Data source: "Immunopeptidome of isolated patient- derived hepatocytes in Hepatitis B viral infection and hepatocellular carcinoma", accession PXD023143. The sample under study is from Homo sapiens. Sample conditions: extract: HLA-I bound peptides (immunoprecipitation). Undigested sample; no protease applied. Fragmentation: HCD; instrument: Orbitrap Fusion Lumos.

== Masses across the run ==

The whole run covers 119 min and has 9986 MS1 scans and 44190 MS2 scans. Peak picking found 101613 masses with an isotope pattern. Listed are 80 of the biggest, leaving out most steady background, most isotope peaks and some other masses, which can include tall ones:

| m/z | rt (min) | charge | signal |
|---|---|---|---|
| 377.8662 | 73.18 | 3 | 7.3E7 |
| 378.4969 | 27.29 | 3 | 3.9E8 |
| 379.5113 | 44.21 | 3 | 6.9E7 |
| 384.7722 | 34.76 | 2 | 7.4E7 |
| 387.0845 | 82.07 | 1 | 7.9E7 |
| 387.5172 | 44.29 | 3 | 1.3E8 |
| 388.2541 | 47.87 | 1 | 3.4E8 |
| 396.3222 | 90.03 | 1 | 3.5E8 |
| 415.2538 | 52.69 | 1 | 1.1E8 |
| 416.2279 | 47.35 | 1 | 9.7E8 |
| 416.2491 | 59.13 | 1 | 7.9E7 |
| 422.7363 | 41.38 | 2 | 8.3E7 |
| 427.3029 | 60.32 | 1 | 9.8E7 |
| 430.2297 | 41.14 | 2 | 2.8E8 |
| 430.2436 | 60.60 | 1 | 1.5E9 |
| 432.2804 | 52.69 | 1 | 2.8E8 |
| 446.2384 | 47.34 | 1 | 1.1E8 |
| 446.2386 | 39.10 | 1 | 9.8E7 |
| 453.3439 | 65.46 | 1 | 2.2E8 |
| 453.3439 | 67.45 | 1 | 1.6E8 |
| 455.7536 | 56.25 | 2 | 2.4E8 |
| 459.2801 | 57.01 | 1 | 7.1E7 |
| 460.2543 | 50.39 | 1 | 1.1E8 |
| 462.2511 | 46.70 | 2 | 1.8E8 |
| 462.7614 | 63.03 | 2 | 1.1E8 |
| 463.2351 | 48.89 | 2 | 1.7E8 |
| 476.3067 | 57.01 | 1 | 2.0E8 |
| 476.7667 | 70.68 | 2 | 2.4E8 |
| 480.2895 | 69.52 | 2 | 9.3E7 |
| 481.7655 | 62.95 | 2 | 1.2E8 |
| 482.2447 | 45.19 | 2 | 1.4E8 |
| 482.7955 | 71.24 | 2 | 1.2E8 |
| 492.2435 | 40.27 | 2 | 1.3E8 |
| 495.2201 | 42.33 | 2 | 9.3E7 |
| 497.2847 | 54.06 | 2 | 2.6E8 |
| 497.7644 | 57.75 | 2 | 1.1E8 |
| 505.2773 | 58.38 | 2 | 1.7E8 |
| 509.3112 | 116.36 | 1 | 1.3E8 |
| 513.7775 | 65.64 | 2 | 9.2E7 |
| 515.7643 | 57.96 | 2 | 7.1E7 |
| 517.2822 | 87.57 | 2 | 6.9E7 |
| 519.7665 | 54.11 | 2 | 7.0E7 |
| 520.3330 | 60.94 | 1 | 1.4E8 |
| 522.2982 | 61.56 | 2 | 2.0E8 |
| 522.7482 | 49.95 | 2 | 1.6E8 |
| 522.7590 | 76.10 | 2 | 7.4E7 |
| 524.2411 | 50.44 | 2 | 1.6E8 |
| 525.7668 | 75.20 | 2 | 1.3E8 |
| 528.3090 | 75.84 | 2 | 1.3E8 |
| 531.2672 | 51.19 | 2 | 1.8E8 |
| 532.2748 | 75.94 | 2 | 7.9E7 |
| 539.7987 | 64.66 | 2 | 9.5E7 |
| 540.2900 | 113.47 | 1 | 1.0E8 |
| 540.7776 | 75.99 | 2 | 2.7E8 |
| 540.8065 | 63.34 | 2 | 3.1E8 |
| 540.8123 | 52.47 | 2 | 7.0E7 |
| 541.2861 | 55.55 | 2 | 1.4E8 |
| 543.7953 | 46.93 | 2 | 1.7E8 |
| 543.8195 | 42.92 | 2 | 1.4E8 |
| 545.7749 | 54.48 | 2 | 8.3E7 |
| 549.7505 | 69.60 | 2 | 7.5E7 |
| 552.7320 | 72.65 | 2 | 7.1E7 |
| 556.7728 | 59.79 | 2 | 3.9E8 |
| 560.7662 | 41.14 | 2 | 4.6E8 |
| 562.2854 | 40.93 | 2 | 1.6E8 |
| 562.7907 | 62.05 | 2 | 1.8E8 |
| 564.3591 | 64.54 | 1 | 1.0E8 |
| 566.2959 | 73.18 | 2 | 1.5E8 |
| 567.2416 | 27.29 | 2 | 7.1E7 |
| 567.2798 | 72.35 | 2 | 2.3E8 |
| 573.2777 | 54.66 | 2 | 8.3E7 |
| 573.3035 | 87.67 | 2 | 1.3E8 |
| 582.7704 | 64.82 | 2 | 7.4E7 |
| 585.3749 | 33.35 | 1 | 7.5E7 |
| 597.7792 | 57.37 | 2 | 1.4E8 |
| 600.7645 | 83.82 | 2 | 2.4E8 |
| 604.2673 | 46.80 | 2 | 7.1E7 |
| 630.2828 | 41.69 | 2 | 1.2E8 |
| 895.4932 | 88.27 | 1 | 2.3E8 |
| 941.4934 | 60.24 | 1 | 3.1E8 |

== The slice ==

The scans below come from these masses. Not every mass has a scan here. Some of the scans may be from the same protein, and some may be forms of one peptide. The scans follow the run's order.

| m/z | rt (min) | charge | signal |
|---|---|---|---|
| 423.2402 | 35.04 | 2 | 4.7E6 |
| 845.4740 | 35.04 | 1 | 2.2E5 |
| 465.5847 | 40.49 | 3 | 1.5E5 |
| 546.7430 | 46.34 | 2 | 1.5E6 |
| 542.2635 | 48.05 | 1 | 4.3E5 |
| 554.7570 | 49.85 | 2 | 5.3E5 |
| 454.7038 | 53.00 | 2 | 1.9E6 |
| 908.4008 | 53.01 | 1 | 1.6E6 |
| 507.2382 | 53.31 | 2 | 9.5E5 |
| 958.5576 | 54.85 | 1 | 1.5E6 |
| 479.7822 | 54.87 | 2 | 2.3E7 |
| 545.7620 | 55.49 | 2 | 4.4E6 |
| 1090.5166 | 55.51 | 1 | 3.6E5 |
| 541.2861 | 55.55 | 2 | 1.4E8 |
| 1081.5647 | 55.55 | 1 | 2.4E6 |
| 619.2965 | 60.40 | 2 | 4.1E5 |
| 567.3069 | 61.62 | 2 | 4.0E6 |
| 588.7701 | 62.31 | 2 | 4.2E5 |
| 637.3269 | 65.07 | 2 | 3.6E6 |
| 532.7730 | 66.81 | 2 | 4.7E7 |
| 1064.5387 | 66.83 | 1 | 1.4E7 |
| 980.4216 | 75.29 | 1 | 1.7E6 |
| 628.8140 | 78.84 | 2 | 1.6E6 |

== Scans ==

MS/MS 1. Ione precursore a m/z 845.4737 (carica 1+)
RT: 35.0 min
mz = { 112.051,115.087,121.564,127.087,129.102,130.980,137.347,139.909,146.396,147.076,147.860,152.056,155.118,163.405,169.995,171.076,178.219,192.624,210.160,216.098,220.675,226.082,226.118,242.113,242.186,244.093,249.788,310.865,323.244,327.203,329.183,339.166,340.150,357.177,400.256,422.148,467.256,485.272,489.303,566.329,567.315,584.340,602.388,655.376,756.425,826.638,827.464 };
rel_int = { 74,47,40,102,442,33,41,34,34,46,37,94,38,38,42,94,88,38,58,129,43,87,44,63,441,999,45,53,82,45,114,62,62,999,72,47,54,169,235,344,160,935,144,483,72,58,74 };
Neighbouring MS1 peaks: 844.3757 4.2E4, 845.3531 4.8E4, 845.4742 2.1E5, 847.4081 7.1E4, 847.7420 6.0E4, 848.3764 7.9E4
Peptide matches: {"NELKVATA": "very strong, 99%"}
Annotated peaks: b2 244.09; b3 357.18; b5 584.34; b6 655.38; internal LK 242.19; b5-H2O 566.33; y5 489.30; b4 485.27; b5-NH3 567.32; y6 602.39; a2 216.10; a3 329.18; p-H2O 827.46; internal KVAT 400.26; b7 756.43; b4-H2O 467.26

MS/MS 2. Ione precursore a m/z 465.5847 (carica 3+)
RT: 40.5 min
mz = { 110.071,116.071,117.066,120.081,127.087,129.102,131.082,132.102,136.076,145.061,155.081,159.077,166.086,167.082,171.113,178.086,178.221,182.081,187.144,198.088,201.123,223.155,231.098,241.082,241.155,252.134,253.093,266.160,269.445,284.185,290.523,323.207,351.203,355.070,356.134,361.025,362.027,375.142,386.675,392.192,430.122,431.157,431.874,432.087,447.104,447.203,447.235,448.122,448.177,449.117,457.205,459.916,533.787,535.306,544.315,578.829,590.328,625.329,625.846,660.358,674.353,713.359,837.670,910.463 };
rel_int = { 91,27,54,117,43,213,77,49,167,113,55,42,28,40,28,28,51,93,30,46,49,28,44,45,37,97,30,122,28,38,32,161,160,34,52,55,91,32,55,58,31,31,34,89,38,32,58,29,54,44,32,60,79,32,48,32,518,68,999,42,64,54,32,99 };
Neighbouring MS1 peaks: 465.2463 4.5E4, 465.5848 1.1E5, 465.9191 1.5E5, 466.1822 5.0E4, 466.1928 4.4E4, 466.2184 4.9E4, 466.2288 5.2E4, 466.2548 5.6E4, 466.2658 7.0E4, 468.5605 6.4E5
Peptide matches: {"GSALRPSTSRSLY": "very strong, 99%"}
Annotated peaks: y11^2+ 625.85; y10^2+ 590.33; imm(Y) 136.08; b2 145.06; y8 910.46; y1 182.08; y9^2+ 533.79; internal SA-CO 131.08; y5 625.33; a2 117.07; internal SL 201.12; b3-H2O 198.09; y12-H2O^2+ 660.36; internal SA 159.08

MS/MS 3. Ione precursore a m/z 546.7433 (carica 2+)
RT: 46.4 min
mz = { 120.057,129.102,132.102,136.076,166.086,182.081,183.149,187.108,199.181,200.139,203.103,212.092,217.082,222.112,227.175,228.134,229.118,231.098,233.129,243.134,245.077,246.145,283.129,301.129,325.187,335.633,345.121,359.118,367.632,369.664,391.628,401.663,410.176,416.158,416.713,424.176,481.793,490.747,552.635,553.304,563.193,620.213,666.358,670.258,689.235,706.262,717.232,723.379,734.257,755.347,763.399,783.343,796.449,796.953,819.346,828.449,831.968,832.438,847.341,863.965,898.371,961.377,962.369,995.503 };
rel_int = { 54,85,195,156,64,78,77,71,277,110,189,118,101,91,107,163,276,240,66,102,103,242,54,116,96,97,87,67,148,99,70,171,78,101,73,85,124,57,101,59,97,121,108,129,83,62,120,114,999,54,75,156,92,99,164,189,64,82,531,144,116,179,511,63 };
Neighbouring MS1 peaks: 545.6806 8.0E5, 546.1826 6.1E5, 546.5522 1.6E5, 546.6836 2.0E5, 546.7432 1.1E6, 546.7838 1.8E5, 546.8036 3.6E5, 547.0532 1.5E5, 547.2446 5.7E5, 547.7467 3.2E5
Peptide matches: {"YHDM[Oxidation]GNINL": "very strong, 99%"}
Annotated peaks: b6 734.26; b7 847.34; y2-NH3 229.12; y2 246.15; y1 132.10; b8 961.38; a7 819.35; y2-H2O 228.13; b7-CH4SO 783.34; imm(Y) 136.08; b6^2+ 367.63; b6-CH4SO 670.26; b5 620.21; b6-NH3 717.23; b2 301.13; b3 416.16; b4 563.19; b7^2+ 424.18; b6-NH3^2+ 359.12; a6 706.26

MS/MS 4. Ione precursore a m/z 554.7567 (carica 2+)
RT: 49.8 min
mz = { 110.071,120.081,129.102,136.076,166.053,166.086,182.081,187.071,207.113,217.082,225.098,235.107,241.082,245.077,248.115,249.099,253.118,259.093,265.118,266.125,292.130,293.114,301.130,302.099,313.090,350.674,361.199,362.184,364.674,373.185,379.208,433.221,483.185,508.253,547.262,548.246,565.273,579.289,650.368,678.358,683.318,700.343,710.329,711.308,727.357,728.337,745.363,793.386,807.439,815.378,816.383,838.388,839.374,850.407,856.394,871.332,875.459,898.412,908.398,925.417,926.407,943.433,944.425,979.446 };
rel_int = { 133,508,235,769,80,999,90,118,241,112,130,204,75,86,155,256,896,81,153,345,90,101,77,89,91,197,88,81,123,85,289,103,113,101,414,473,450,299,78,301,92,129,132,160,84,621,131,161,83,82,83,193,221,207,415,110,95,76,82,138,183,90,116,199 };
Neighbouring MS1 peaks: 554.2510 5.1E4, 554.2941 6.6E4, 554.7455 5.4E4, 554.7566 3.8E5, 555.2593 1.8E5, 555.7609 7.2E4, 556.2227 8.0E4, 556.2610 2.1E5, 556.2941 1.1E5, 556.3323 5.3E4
Peptide matches: {"QHIADYQSF": "very strong, 99%"}
Annotated peaks: y1 166.09; y2 253.12; imm(Y) 136.08; b6 728.34; imm(F) 120.08; b5-NH3 548.25; b5 565.27; b7 856.39; b5-H2O 547.26; b2 266.13; b3 379.21; b2-NH3 249.10; b7-NH3 839.37; y2-H2O 235.11; b7-H2O 838.39; b8-NH3 926.41; b6-NH3 711.31; b2-H2O 248.12; b8-H2O 925.42; imm(H) 110.07; b6-H2O 710.33; a6 700.34; b6^2+ 364.67; internal AD 187.07; b4-NH3 433.22; b8 943.43; internal YQ 292.13; b3-H2O 361.20; b3-NH3 362.18

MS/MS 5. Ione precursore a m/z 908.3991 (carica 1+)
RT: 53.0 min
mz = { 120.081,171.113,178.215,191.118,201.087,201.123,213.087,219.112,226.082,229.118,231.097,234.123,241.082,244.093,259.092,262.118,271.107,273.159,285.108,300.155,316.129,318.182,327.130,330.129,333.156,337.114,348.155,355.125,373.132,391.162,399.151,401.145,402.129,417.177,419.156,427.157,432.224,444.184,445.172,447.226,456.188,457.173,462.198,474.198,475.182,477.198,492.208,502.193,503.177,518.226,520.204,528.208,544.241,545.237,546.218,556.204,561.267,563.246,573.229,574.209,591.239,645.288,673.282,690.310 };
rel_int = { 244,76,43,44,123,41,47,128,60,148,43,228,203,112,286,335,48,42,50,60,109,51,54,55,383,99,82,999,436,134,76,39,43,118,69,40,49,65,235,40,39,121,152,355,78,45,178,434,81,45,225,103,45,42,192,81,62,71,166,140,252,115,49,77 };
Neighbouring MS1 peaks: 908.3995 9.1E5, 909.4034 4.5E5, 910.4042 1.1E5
Peptide matches: {"EENFAVEA": "very strong, 98%"}
Annotated peaks: b3 373.13; b4-H2O 502.19; internal NFA 333.16; b2 259.09; b5 591.24; imm(F) 120.08; b4 520.20; a4 492.21; b5-H2O 573.23; internal ENFA 462.20; b5-NH3 574.21; internal ENF 391.16; y2-H2O 201.09; b4-NH3 503.18; b6 690.31; a5 563.25; y3-H2O 300.16; internal FAV 318.18; b6-NH3 673.28; internal NFAV 432.22; a2 231.10; internal FAVE 447.23

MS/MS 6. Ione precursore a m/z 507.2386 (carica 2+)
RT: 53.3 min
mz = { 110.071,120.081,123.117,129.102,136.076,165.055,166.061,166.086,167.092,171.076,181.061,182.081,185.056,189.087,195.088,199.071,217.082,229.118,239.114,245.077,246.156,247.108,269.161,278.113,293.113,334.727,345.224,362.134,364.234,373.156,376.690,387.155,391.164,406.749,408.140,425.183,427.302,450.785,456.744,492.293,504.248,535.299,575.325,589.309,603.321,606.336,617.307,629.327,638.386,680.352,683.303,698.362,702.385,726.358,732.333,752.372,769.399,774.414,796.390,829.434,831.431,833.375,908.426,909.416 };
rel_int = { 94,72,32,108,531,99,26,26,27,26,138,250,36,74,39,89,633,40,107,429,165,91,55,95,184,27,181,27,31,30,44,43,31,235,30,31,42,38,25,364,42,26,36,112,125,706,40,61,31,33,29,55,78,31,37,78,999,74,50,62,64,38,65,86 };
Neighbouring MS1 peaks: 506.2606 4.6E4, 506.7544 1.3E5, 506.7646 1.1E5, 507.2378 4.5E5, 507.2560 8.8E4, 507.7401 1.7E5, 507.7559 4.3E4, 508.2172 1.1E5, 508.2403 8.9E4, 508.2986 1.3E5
Peptide matches: {"DEYNFVRA": "very strong, 99%"}
Annotated peaks: y6 769.40; y5 606.34; a2 217.08; imm(Y) 136.08; b2 245.08; y4 492.29; internal EY 293.11; y3 345.22; y2 246.16; y5-NH3 589.31; internal YN 278.11; y6-NH3 752.37; imm(F) 120.08; y6-NH3^2+ 376.69; internal YNF 425.18; b3 408.14

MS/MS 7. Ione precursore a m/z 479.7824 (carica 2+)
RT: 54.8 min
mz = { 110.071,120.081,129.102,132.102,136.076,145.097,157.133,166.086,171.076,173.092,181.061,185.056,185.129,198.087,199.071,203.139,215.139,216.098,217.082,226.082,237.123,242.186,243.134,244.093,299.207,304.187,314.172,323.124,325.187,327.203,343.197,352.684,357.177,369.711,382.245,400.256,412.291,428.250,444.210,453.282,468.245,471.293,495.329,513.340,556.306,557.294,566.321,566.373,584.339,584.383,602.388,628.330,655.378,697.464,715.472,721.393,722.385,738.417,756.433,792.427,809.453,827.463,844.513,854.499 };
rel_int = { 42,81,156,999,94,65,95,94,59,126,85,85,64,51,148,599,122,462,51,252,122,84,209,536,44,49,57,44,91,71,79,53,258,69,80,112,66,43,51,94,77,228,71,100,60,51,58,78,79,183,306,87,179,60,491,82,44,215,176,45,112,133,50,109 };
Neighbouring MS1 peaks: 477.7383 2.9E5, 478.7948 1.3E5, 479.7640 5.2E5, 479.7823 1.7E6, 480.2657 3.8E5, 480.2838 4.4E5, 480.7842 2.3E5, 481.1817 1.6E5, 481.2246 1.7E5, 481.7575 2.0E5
Relative to scan 1, the neutral mass is about 113.08 Da heavier. Shared peaks include scan 1's b2, b3, b5 and b6. Shifted by that mass: scan 1's y5 to 602.39 (y6 here), y6 to 715.47 (y7 here).
Peptide matches: {"NELKVATAL": "very strong, 99%"}
Annotated peaks: y1 132.10; y2 203.14; b2 244.09; y7 715.47; a2 216.10; y6 602.39; b3 357.18; b2-H2O 226.08; b7-H2O 738.42; internal EL 243.13; b6 655.38; b8 827.46; internal AT 173.09; internal EL-CO 215.14; b8-H2O 809.45; internal KVAT 400.26; internal LK 242.19; b5 584.34; internal VATA 343.20; b4-NH3 468.25; b7-H2O^2+ 369.71; internal LKVA 412.29; internal AT-CO 145.10; y2-H2O 185.13; y7-H2O 697.46; y8 844.51; y3 304.19; internal KVA 299.21

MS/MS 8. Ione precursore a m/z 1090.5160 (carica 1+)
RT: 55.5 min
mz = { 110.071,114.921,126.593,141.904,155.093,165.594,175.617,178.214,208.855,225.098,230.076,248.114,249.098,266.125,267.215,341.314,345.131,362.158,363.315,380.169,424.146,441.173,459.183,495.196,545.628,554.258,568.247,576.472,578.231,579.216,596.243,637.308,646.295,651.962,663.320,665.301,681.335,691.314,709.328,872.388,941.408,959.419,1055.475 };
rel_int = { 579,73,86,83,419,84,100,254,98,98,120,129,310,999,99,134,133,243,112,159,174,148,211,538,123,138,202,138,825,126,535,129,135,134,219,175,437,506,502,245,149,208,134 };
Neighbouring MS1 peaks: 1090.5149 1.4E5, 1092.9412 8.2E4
Peptide matches: {"HQNDTIYSL": "very strong, 99%"}
Annotated peaks: b2 266.13; b5-H2O 578.23; imm(H) 110.07; b4 495.20; b5 596.24; b6-H2O 691.31; b6 709.33; a6 681.34; b7 872.39; internal QNDT 459.18; b8 959.42; a5 568.25; b3 380.17; b8-H2O 941.41; b5-NH3 579.22; internal ND 230.08

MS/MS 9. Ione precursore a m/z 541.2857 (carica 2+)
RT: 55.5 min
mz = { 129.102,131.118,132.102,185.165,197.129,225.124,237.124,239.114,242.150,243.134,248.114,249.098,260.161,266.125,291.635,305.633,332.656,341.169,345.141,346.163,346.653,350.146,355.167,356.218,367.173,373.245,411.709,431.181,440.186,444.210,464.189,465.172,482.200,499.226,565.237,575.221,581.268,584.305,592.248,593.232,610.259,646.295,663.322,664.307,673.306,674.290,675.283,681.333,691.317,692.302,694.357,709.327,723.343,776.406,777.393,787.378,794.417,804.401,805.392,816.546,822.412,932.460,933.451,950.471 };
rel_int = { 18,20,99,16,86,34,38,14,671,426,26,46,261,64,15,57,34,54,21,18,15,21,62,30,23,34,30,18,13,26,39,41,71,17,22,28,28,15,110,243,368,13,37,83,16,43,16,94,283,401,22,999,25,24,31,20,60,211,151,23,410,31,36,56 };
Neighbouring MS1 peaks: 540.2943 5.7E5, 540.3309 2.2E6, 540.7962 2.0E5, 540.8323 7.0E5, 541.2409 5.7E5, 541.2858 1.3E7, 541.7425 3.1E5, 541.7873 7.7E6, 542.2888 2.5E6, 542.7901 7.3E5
Peptide matches: {"QHTDQVIQL": "very strong, 99%"}
Annotated peaks: b6 709.33; y2-H2O 242.15; y2-NH3 243.13; b7 822.41; b6-NH3 692.30; b5 610.26; b6-H2O 691.32; y2 260.16; b5-NH3 593.23; b7-H2O 804.40; b7-NH3 805.39; b5-H2O 592.25; y1 132.10; a6 681.33; b4 482.20; b2 266.13; b6^2+ 355.17; a7 794.42; b5^2+ 305.63; b8 950.47; b2-NH3 249.10; b4-NH3 465.17; b4-H2O 464.19; b8-NH3 933.45; y3 373.25; b8-H2O 932.46; y3-NH3 356.22; b7^2+ 411.71; b2-H2O 248.11; internal TDQV 444.21; b3 367.17; b3-NH3 350.15; internal TDQ 345.14; b6-H2O^2+ 346.16; b6-NH3^2+ 346.65; internal HT 239.11

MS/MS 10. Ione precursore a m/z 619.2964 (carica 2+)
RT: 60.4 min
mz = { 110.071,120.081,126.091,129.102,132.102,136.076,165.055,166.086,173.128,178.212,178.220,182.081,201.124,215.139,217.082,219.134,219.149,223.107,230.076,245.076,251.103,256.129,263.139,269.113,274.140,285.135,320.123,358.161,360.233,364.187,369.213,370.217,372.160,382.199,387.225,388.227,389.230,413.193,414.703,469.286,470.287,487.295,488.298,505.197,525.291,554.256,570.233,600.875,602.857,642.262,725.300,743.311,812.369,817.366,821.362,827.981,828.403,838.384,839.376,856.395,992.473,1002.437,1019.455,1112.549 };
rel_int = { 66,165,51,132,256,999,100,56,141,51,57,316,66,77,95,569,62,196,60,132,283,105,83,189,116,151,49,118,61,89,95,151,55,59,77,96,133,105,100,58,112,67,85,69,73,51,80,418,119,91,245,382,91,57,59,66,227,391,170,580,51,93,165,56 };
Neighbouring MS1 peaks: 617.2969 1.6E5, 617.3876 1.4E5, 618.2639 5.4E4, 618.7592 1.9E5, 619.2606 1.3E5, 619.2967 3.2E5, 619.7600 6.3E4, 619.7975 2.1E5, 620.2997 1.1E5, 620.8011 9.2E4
Compared with scan 8, this peptide measures about 147.07 Da heavier. Moved by the same mass: scan 8's b2 to 413.19 (b3 here), b4 to 642.26 (b5 here), b5 to 743.31 (b6 here), b6 to 856.40 (b7 here), b7 to 1019.46 (b8 here).
Peptide matches: {"FHQNDTIYSL": "very strong, 99%"}
Annotated peaks: imm(Y) 136.08; b7 856.40; y2 219.13; b7-H2O 838.38; b6 743.31; internal YS 251.10; y1 132.10; b6-H2O 725.30; a7 828.40; internal YS-CO 223.11; b7-NH3 839.38; imm(F) 120.08; b8 1019.46; b2 285.14; b3 413.19; internal DT 217.08; b8-NH3 1002.44; b5 642.26; y3-H2O 364.19; internal TI 215.14; y2-H2O 201.12; imm(H) 110.07; internal ND 230.08; y3 382.20; b6^2+ 372.16

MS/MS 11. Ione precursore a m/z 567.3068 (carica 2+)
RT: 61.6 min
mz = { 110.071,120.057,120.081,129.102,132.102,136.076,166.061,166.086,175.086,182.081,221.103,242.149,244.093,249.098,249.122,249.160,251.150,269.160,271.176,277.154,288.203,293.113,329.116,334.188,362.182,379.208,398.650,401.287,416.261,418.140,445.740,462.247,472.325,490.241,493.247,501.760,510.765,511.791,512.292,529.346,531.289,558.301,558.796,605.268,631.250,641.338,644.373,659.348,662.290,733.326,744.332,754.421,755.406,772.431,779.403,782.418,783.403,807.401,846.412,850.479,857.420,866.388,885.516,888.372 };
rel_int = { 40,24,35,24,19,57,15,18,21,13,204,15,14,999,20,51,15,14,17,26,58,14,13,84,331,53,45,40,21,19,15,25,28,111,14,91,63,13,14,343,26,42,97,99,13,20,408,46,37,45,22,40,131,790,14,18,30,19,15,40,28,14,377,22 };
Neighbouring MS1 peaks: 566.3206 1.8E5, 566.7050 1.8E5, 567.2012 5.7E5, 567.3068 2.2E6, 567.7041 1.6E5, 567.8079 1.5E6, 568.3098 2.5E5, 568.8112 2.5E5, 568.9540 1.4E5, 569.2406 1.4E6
Peptide matches: {"[Gln->pyro-Glu]-QHIQDGALRL": "very strong, 99%"}
Annotated peaks: b2 249.10; y7 772.43; y6 644.37; y8 885.52; y5 529.35; b3 362.18; a2 221.10; y7-NH3 755.41; b4 490.24; b5 605.27; p-NH3^2+ 558.80; b9^2+ 501.76; a3 334.19; y2 288.20; internal HIQ 379.21; b7 733.33; p-H2O^2+ 558.30; y7-H2O 754.42; imm(H) 110.07; y3 401.29; b6 662.29; y4 472.33; a4 462.25; y1 132.10; y2-NH3 271.18; internal HI 251.15; b8 846.41; internal IQ 242.15; b9-NH3^2+ 493.25; internal QD 244.09; y9^2+ isotope 512.29; y9^2+ 511.79

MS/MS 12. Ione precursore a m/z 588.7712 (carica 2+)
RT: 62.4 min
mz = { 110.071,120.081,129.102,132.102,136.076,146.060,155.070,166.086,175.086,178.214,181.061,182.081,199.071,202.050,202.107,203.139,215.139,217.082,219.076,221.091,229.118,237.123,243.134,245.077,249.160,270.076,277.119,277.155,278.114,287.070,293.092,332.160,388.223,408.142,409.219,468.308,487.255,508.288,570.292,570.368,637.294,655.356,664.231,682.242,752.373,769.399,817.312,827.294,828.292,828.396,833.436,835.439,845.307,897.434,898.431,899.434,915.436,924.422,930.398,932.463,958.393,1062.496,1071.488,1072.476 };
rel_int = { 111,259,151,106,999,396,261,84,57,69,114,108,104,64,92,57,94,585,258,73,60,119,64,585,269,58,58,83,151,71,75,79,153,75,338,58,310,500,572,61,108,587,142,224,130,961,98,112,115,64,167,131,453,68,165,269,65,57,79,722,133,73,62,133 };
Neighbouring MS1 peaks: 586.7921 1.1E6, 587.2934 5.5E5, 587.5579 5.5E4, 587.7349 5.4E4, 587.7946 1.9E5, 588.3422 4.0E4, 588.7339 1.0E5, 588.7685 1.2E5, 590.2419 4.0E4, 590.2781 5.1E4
Against scan 6, this peptide measures about 163.07 Da heavier. The peaks in common include scan 6's b2 and b3. Moved by the same mass: that scan's y2 to 409.22 (y3 here), y3 to 508.29 (y4 here), y4 to 655.36 (y5 here), y5 to 769.40 (y6 here), y6 to 932.46 (y7 here).
Peptide matches: {"DEYNFVRAY": "very strong, 99%"}
Annotated peaks: imm(Y) 136.08; y6 769.40; y7 932.46; y5 655.36; b2 245.08; a2 217.08; y4 508.29; y3 409.22; imm(F) 120.08; internal YN 278.11; y6-NH3 752.37; y1 182.08; b3 408.14; y7-NH3 915.44; b7 924.42

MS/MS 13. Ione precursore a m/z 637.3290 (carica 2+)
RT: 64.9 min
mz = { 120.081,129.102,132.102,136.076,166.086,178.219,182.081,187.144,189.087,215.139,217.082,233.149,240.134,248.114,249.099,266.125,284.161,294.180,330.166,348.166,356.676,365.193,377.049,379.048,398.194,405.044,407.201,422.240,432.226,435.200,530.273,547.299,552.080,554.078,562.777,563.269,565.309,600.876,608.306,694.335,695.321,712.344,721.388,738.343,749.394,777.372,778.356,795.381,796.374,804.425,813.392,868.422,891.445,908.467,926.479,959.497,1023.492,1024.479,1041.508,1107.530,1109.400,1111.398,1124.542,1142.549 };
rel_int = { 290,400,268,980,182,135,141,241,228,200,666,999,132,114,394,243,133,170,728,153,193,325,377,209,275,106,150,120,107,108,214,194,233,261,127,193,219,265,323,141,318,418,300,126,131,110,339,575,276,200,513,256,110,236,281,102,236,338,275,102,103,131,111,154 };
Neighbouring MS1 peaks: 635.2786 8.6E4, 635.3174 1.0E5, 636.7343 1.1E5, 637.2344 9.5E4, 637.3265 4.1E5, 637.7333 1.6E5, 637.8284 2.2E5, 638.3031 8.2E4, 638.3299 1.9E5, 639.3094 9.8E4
Peptide matches: {"QHVSLM[Oxidation]TLDTI": "very strong, 99%"}
Annotated peaks: y2 233.15; y3-H2O 330.17; internal DT 217.08; b7-H2O 795.38; b7 813.39; b6 712.34; b2-NH3 249.10; b9-NH3 1024.48; b3 365.19; b6-NH3 695.32; b8 926.48; b9 1041.51; b7-H2O^2+ 398.19; y1 132.10; b2 266.13; b8-H2O 908.47; b9-H2O 1023.49; internal DT-CO 189.09; b5 565.31; y2-H2O 215.14; y7-H2O 804.43; b5-H2O 547.30; b10-NH3^2+ 563.27; b6^2+ 356.68; b10 1142.55; b3-NH3 348.17; b7^2+ 407.20; b6-H2O 694.34; b7-CH4SO 749.39; b10-H2O^2+ 562.78; b2-H2O 248.11; b10-H2O 1124.54; y8-H2O 891.45; b4-NH3 435.20

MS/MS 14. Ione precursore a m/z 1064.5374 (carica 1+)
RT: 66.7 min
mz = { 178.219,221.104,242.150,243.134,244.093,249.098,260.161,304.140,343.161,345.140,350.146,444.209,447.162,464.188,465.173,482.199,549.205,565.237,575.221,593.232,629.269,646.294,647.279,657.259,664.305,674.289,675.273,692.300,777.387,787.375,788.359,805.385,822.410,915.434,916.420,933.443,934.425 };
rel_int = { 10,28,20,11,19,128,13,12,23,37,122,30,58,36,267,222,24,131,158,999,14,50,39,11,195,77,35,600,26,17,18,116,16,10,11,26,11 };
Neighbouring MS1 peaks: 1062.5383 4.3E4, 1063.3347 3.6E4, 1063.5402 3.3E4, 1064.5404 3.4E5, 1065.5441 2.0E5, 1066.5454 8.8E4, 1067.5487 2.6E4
Compared with scan 9, this peptide measures about 17.03 Da lighter. The peaks in common include that scan's y2. Shifted by that mass: that scan's b2 to 249.10, b3 to 350.15, b4 to 465.17, b5 to 593.23, b6 to 692.30.
Peptide matches: {"[Gln->pyro-Glu]-QHTDQVIQL": "very strong, 99%"}
Annotated peaks: b5 593.23; b6 692.30; b4 465.17; internal HTDQ 482.20; a6 664.31; b5-H2O 575.22; a5 565.24; b2 249.10; b3 350.15; b7 805.39; b6-H2O 674.29; b4-H2O 447.16; internal TDQ 345.14; b6-NH3 675.27; internal TDQV 444.21; a2 221.10; b8 933.44; a7 777.39; internal DQV 343.16; y2-H2O 242.15; internal DQ 244.09; b7-NH3 788.36; b7-H2O 787.38; y2 260.16; b8-NH3 916.42; b8-H2O 915.43

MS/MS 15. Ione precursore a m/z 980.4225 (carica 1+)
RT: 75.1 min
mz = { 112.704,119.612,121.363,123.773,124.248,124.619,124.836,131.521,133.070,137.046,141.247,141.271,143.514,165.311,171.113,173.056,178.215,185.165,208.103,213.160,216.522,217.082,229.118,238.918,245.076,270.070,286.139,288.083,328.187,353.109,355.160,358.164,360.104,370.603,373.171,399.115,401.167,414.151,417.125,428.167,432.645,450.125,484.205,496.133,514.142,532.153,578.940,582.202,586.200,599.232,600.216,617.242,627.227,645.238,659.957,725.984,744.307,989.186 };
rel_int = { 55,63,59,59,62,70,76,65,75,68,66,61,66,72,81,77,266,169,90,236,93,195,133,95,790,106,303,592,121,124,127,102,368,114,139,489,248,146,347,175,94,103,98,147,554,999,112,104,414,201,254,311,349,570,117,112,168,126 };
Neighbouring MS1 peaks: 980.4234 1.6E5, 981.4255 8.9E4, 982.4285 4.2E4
Peptide matches: {"DEDGDLVAF": "very strong, 99%"}
Annotated peaks: b5 532.15; b2 245.08; internal DGD 288.08; b6 645.24; b5-H2O 514.14; b4-H2O 399.12; b3 360.10; b6-H2O 627.23; b4 417.13; a6 617.24; internal GDL 286.14; internal DGDL 401.17; internal LV 213.16; a2 217.08; internal LV-CO 185.17; b7 744.31; internal DL 229.12; internal DLV 328.19; internal VA 171.11; internal DG 173.06

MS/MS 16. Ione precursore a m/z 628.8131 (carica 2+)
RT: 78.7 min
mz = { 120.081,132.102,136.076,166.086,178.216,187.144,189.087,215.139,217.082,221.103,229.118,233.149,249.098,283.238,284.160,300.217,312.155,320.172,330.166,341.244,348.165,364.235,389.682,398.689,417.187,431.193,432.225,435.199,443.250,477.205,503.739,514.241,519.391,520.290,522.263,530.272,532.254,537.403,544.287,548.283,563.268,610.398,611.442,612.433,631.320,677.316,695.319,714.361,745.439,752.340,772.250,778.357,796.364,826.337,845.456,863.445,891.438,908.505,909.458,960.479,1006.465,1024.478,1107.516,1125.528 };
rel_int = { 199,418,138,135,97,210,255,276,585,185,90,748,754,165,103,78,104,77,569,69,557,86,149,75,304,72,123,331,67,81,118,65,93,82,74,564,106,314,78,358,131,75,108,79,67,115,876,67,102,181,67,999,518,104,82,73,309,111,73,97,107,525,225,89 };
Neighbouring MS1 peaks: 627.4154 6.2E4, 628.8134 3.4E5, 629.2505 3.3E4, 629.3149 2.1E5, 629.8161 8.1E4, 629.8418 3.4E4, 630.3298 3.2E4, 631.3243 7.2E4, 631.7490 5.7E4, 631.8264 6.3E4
Against scan 13, the neutral mass is about 17.03 Da lighter. Shared peaks include scan 13's y1 and y2. Shifted by that mass: that scan's b2 to 249.10, b3 to 348.17, b5 to 548.28, b6 to 695.32, b7 to 796.36.
Peptide matches: {"[Gln->pyro-Glu]-QHVSLM[Oxidation]TLDTI": "very strong, 99%"}
Annotated peaks: b7-H2O 778.36; b6 695.32; b2 249.10; y2 233.15; internal DT 217.08; y3-H2O 330.17; b5-H2O 530.27; b3 348.17; b9 1024.48; b7 796.36; y1 132.10; b5 548.28; b4 435.20; b8-H2O 891.44; b4-H2O 417.19; y2-H2O 215.14; internal DT-CO 189.09; b10-H2O 1107.52; a2 221.10; b7-H2O^2+ 389.68; b10^2+ 563.27; b9-H2O^2+ 503.74; b9-H2O 1006.47; b9-CH4SO 960.48; internal LD 229.12; b10 1125.53; b8-CH4SO 845.46; a5 520.29; internal M[Oxidation]TLD 477.21; a3 320.17; b7^2+ 398.69; b8 909.46; b6-CH4SO 631.32; y4-H2O 443.25

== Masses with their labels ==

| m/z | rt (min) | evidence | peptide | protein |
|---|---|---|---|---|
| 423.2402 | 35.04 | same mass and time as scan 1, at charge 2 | NELKVATA | CYP4A11 |
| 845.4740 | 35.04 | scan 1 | NELKVATA | CYP4A11 |
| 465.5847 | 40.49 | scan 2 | GSALRPSTSRSLY | VIM |
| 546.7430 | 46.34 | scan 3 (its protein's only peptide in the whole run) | YHDM[Oxidation]GNINL | LIPT1 (rests on one peptide) |
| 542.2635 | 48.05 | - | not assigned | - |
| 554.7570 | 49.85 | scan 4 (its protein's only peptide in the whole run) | QHIADYQSF | ATP8B4 (rests on one peptide) |
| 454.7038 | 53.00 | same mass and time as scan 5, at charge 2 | EENFAVEA | VIM |
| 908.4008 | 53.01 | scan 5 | EENFAVEA | VIM |
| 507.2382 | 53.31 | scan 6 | DEYNFVRA | HIPK3 |
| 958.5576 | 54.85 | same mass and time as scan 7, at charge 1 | NELKVATAL | CYP4A11 |
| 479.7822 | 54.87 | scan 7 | NELKVATAL | CYP4A11 |
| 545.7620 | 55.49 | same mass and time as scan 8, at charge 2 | HQNDTIYSL | CYP4A11 |
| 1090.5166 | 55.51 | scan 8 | HQNDTIYSL | CYP4A11 |
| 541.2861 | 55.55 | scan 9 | QHTDQVIQL | CYP4A11 (or a close relative) |
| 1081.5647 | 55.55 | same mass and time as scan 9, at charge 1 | QHTDQVIQL | CYP4A11 (or a close relative) |
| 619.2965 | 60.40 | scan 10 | FHQNDTIYSL | CYP4A11 |
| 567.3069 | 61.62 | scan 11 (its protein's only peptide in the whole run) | [Gln->pyro-Glu]-QHIQDGALRL | MOGS (rests on one peptide) |
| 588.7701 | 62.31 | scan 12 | DEYNFVRAY | HIPK3 |
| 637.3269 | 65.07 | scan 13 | QHVSLM[Oxidation]TLDTI | CYP4A11 (or a close relative) |
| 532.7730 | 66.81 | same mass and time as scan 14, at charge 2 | [Gln->pyro-Glu]-QHTDQVIQL | CYP4A11 (or a close relative) |
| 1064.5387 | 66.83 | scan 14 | [Gln->pyro-Glu]-QHTDQVIQL | CYP4A11 (or a close relative) |
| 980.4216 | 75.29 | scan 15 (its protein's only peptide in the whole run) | DEDGDLVAF | SQSTM1 (rests on one peptide) |
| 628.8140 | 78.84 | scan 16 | [Gln->pyro-Glu]-QHVSLM[Oxidation]TLDTI | CYP4A11 (or a close relative) |

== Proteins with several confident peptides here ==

- Scans 1, 7, 8, 9, 10, 13, 14 and 16: 6 peptides of Cytochrome P450 4A11 (CYP4A11, Q02928). These scans cover residues 187-197, 236-245, 261-269 and 465-473 of its 519 residues. 2 of the peptides could also come from a close relative.
- Scans 2 and 5: 2 peptides of Vimentin (VIM, P08670). These scans cover residues 41-53 and 348-355 of its 466 residues.
- Scans 6 and 12: 2 peptides of Homeodomain-interacting protein kinase 3 (HIPK3, Q9H422). These scans cover residues 254-262 of its 1215 residues.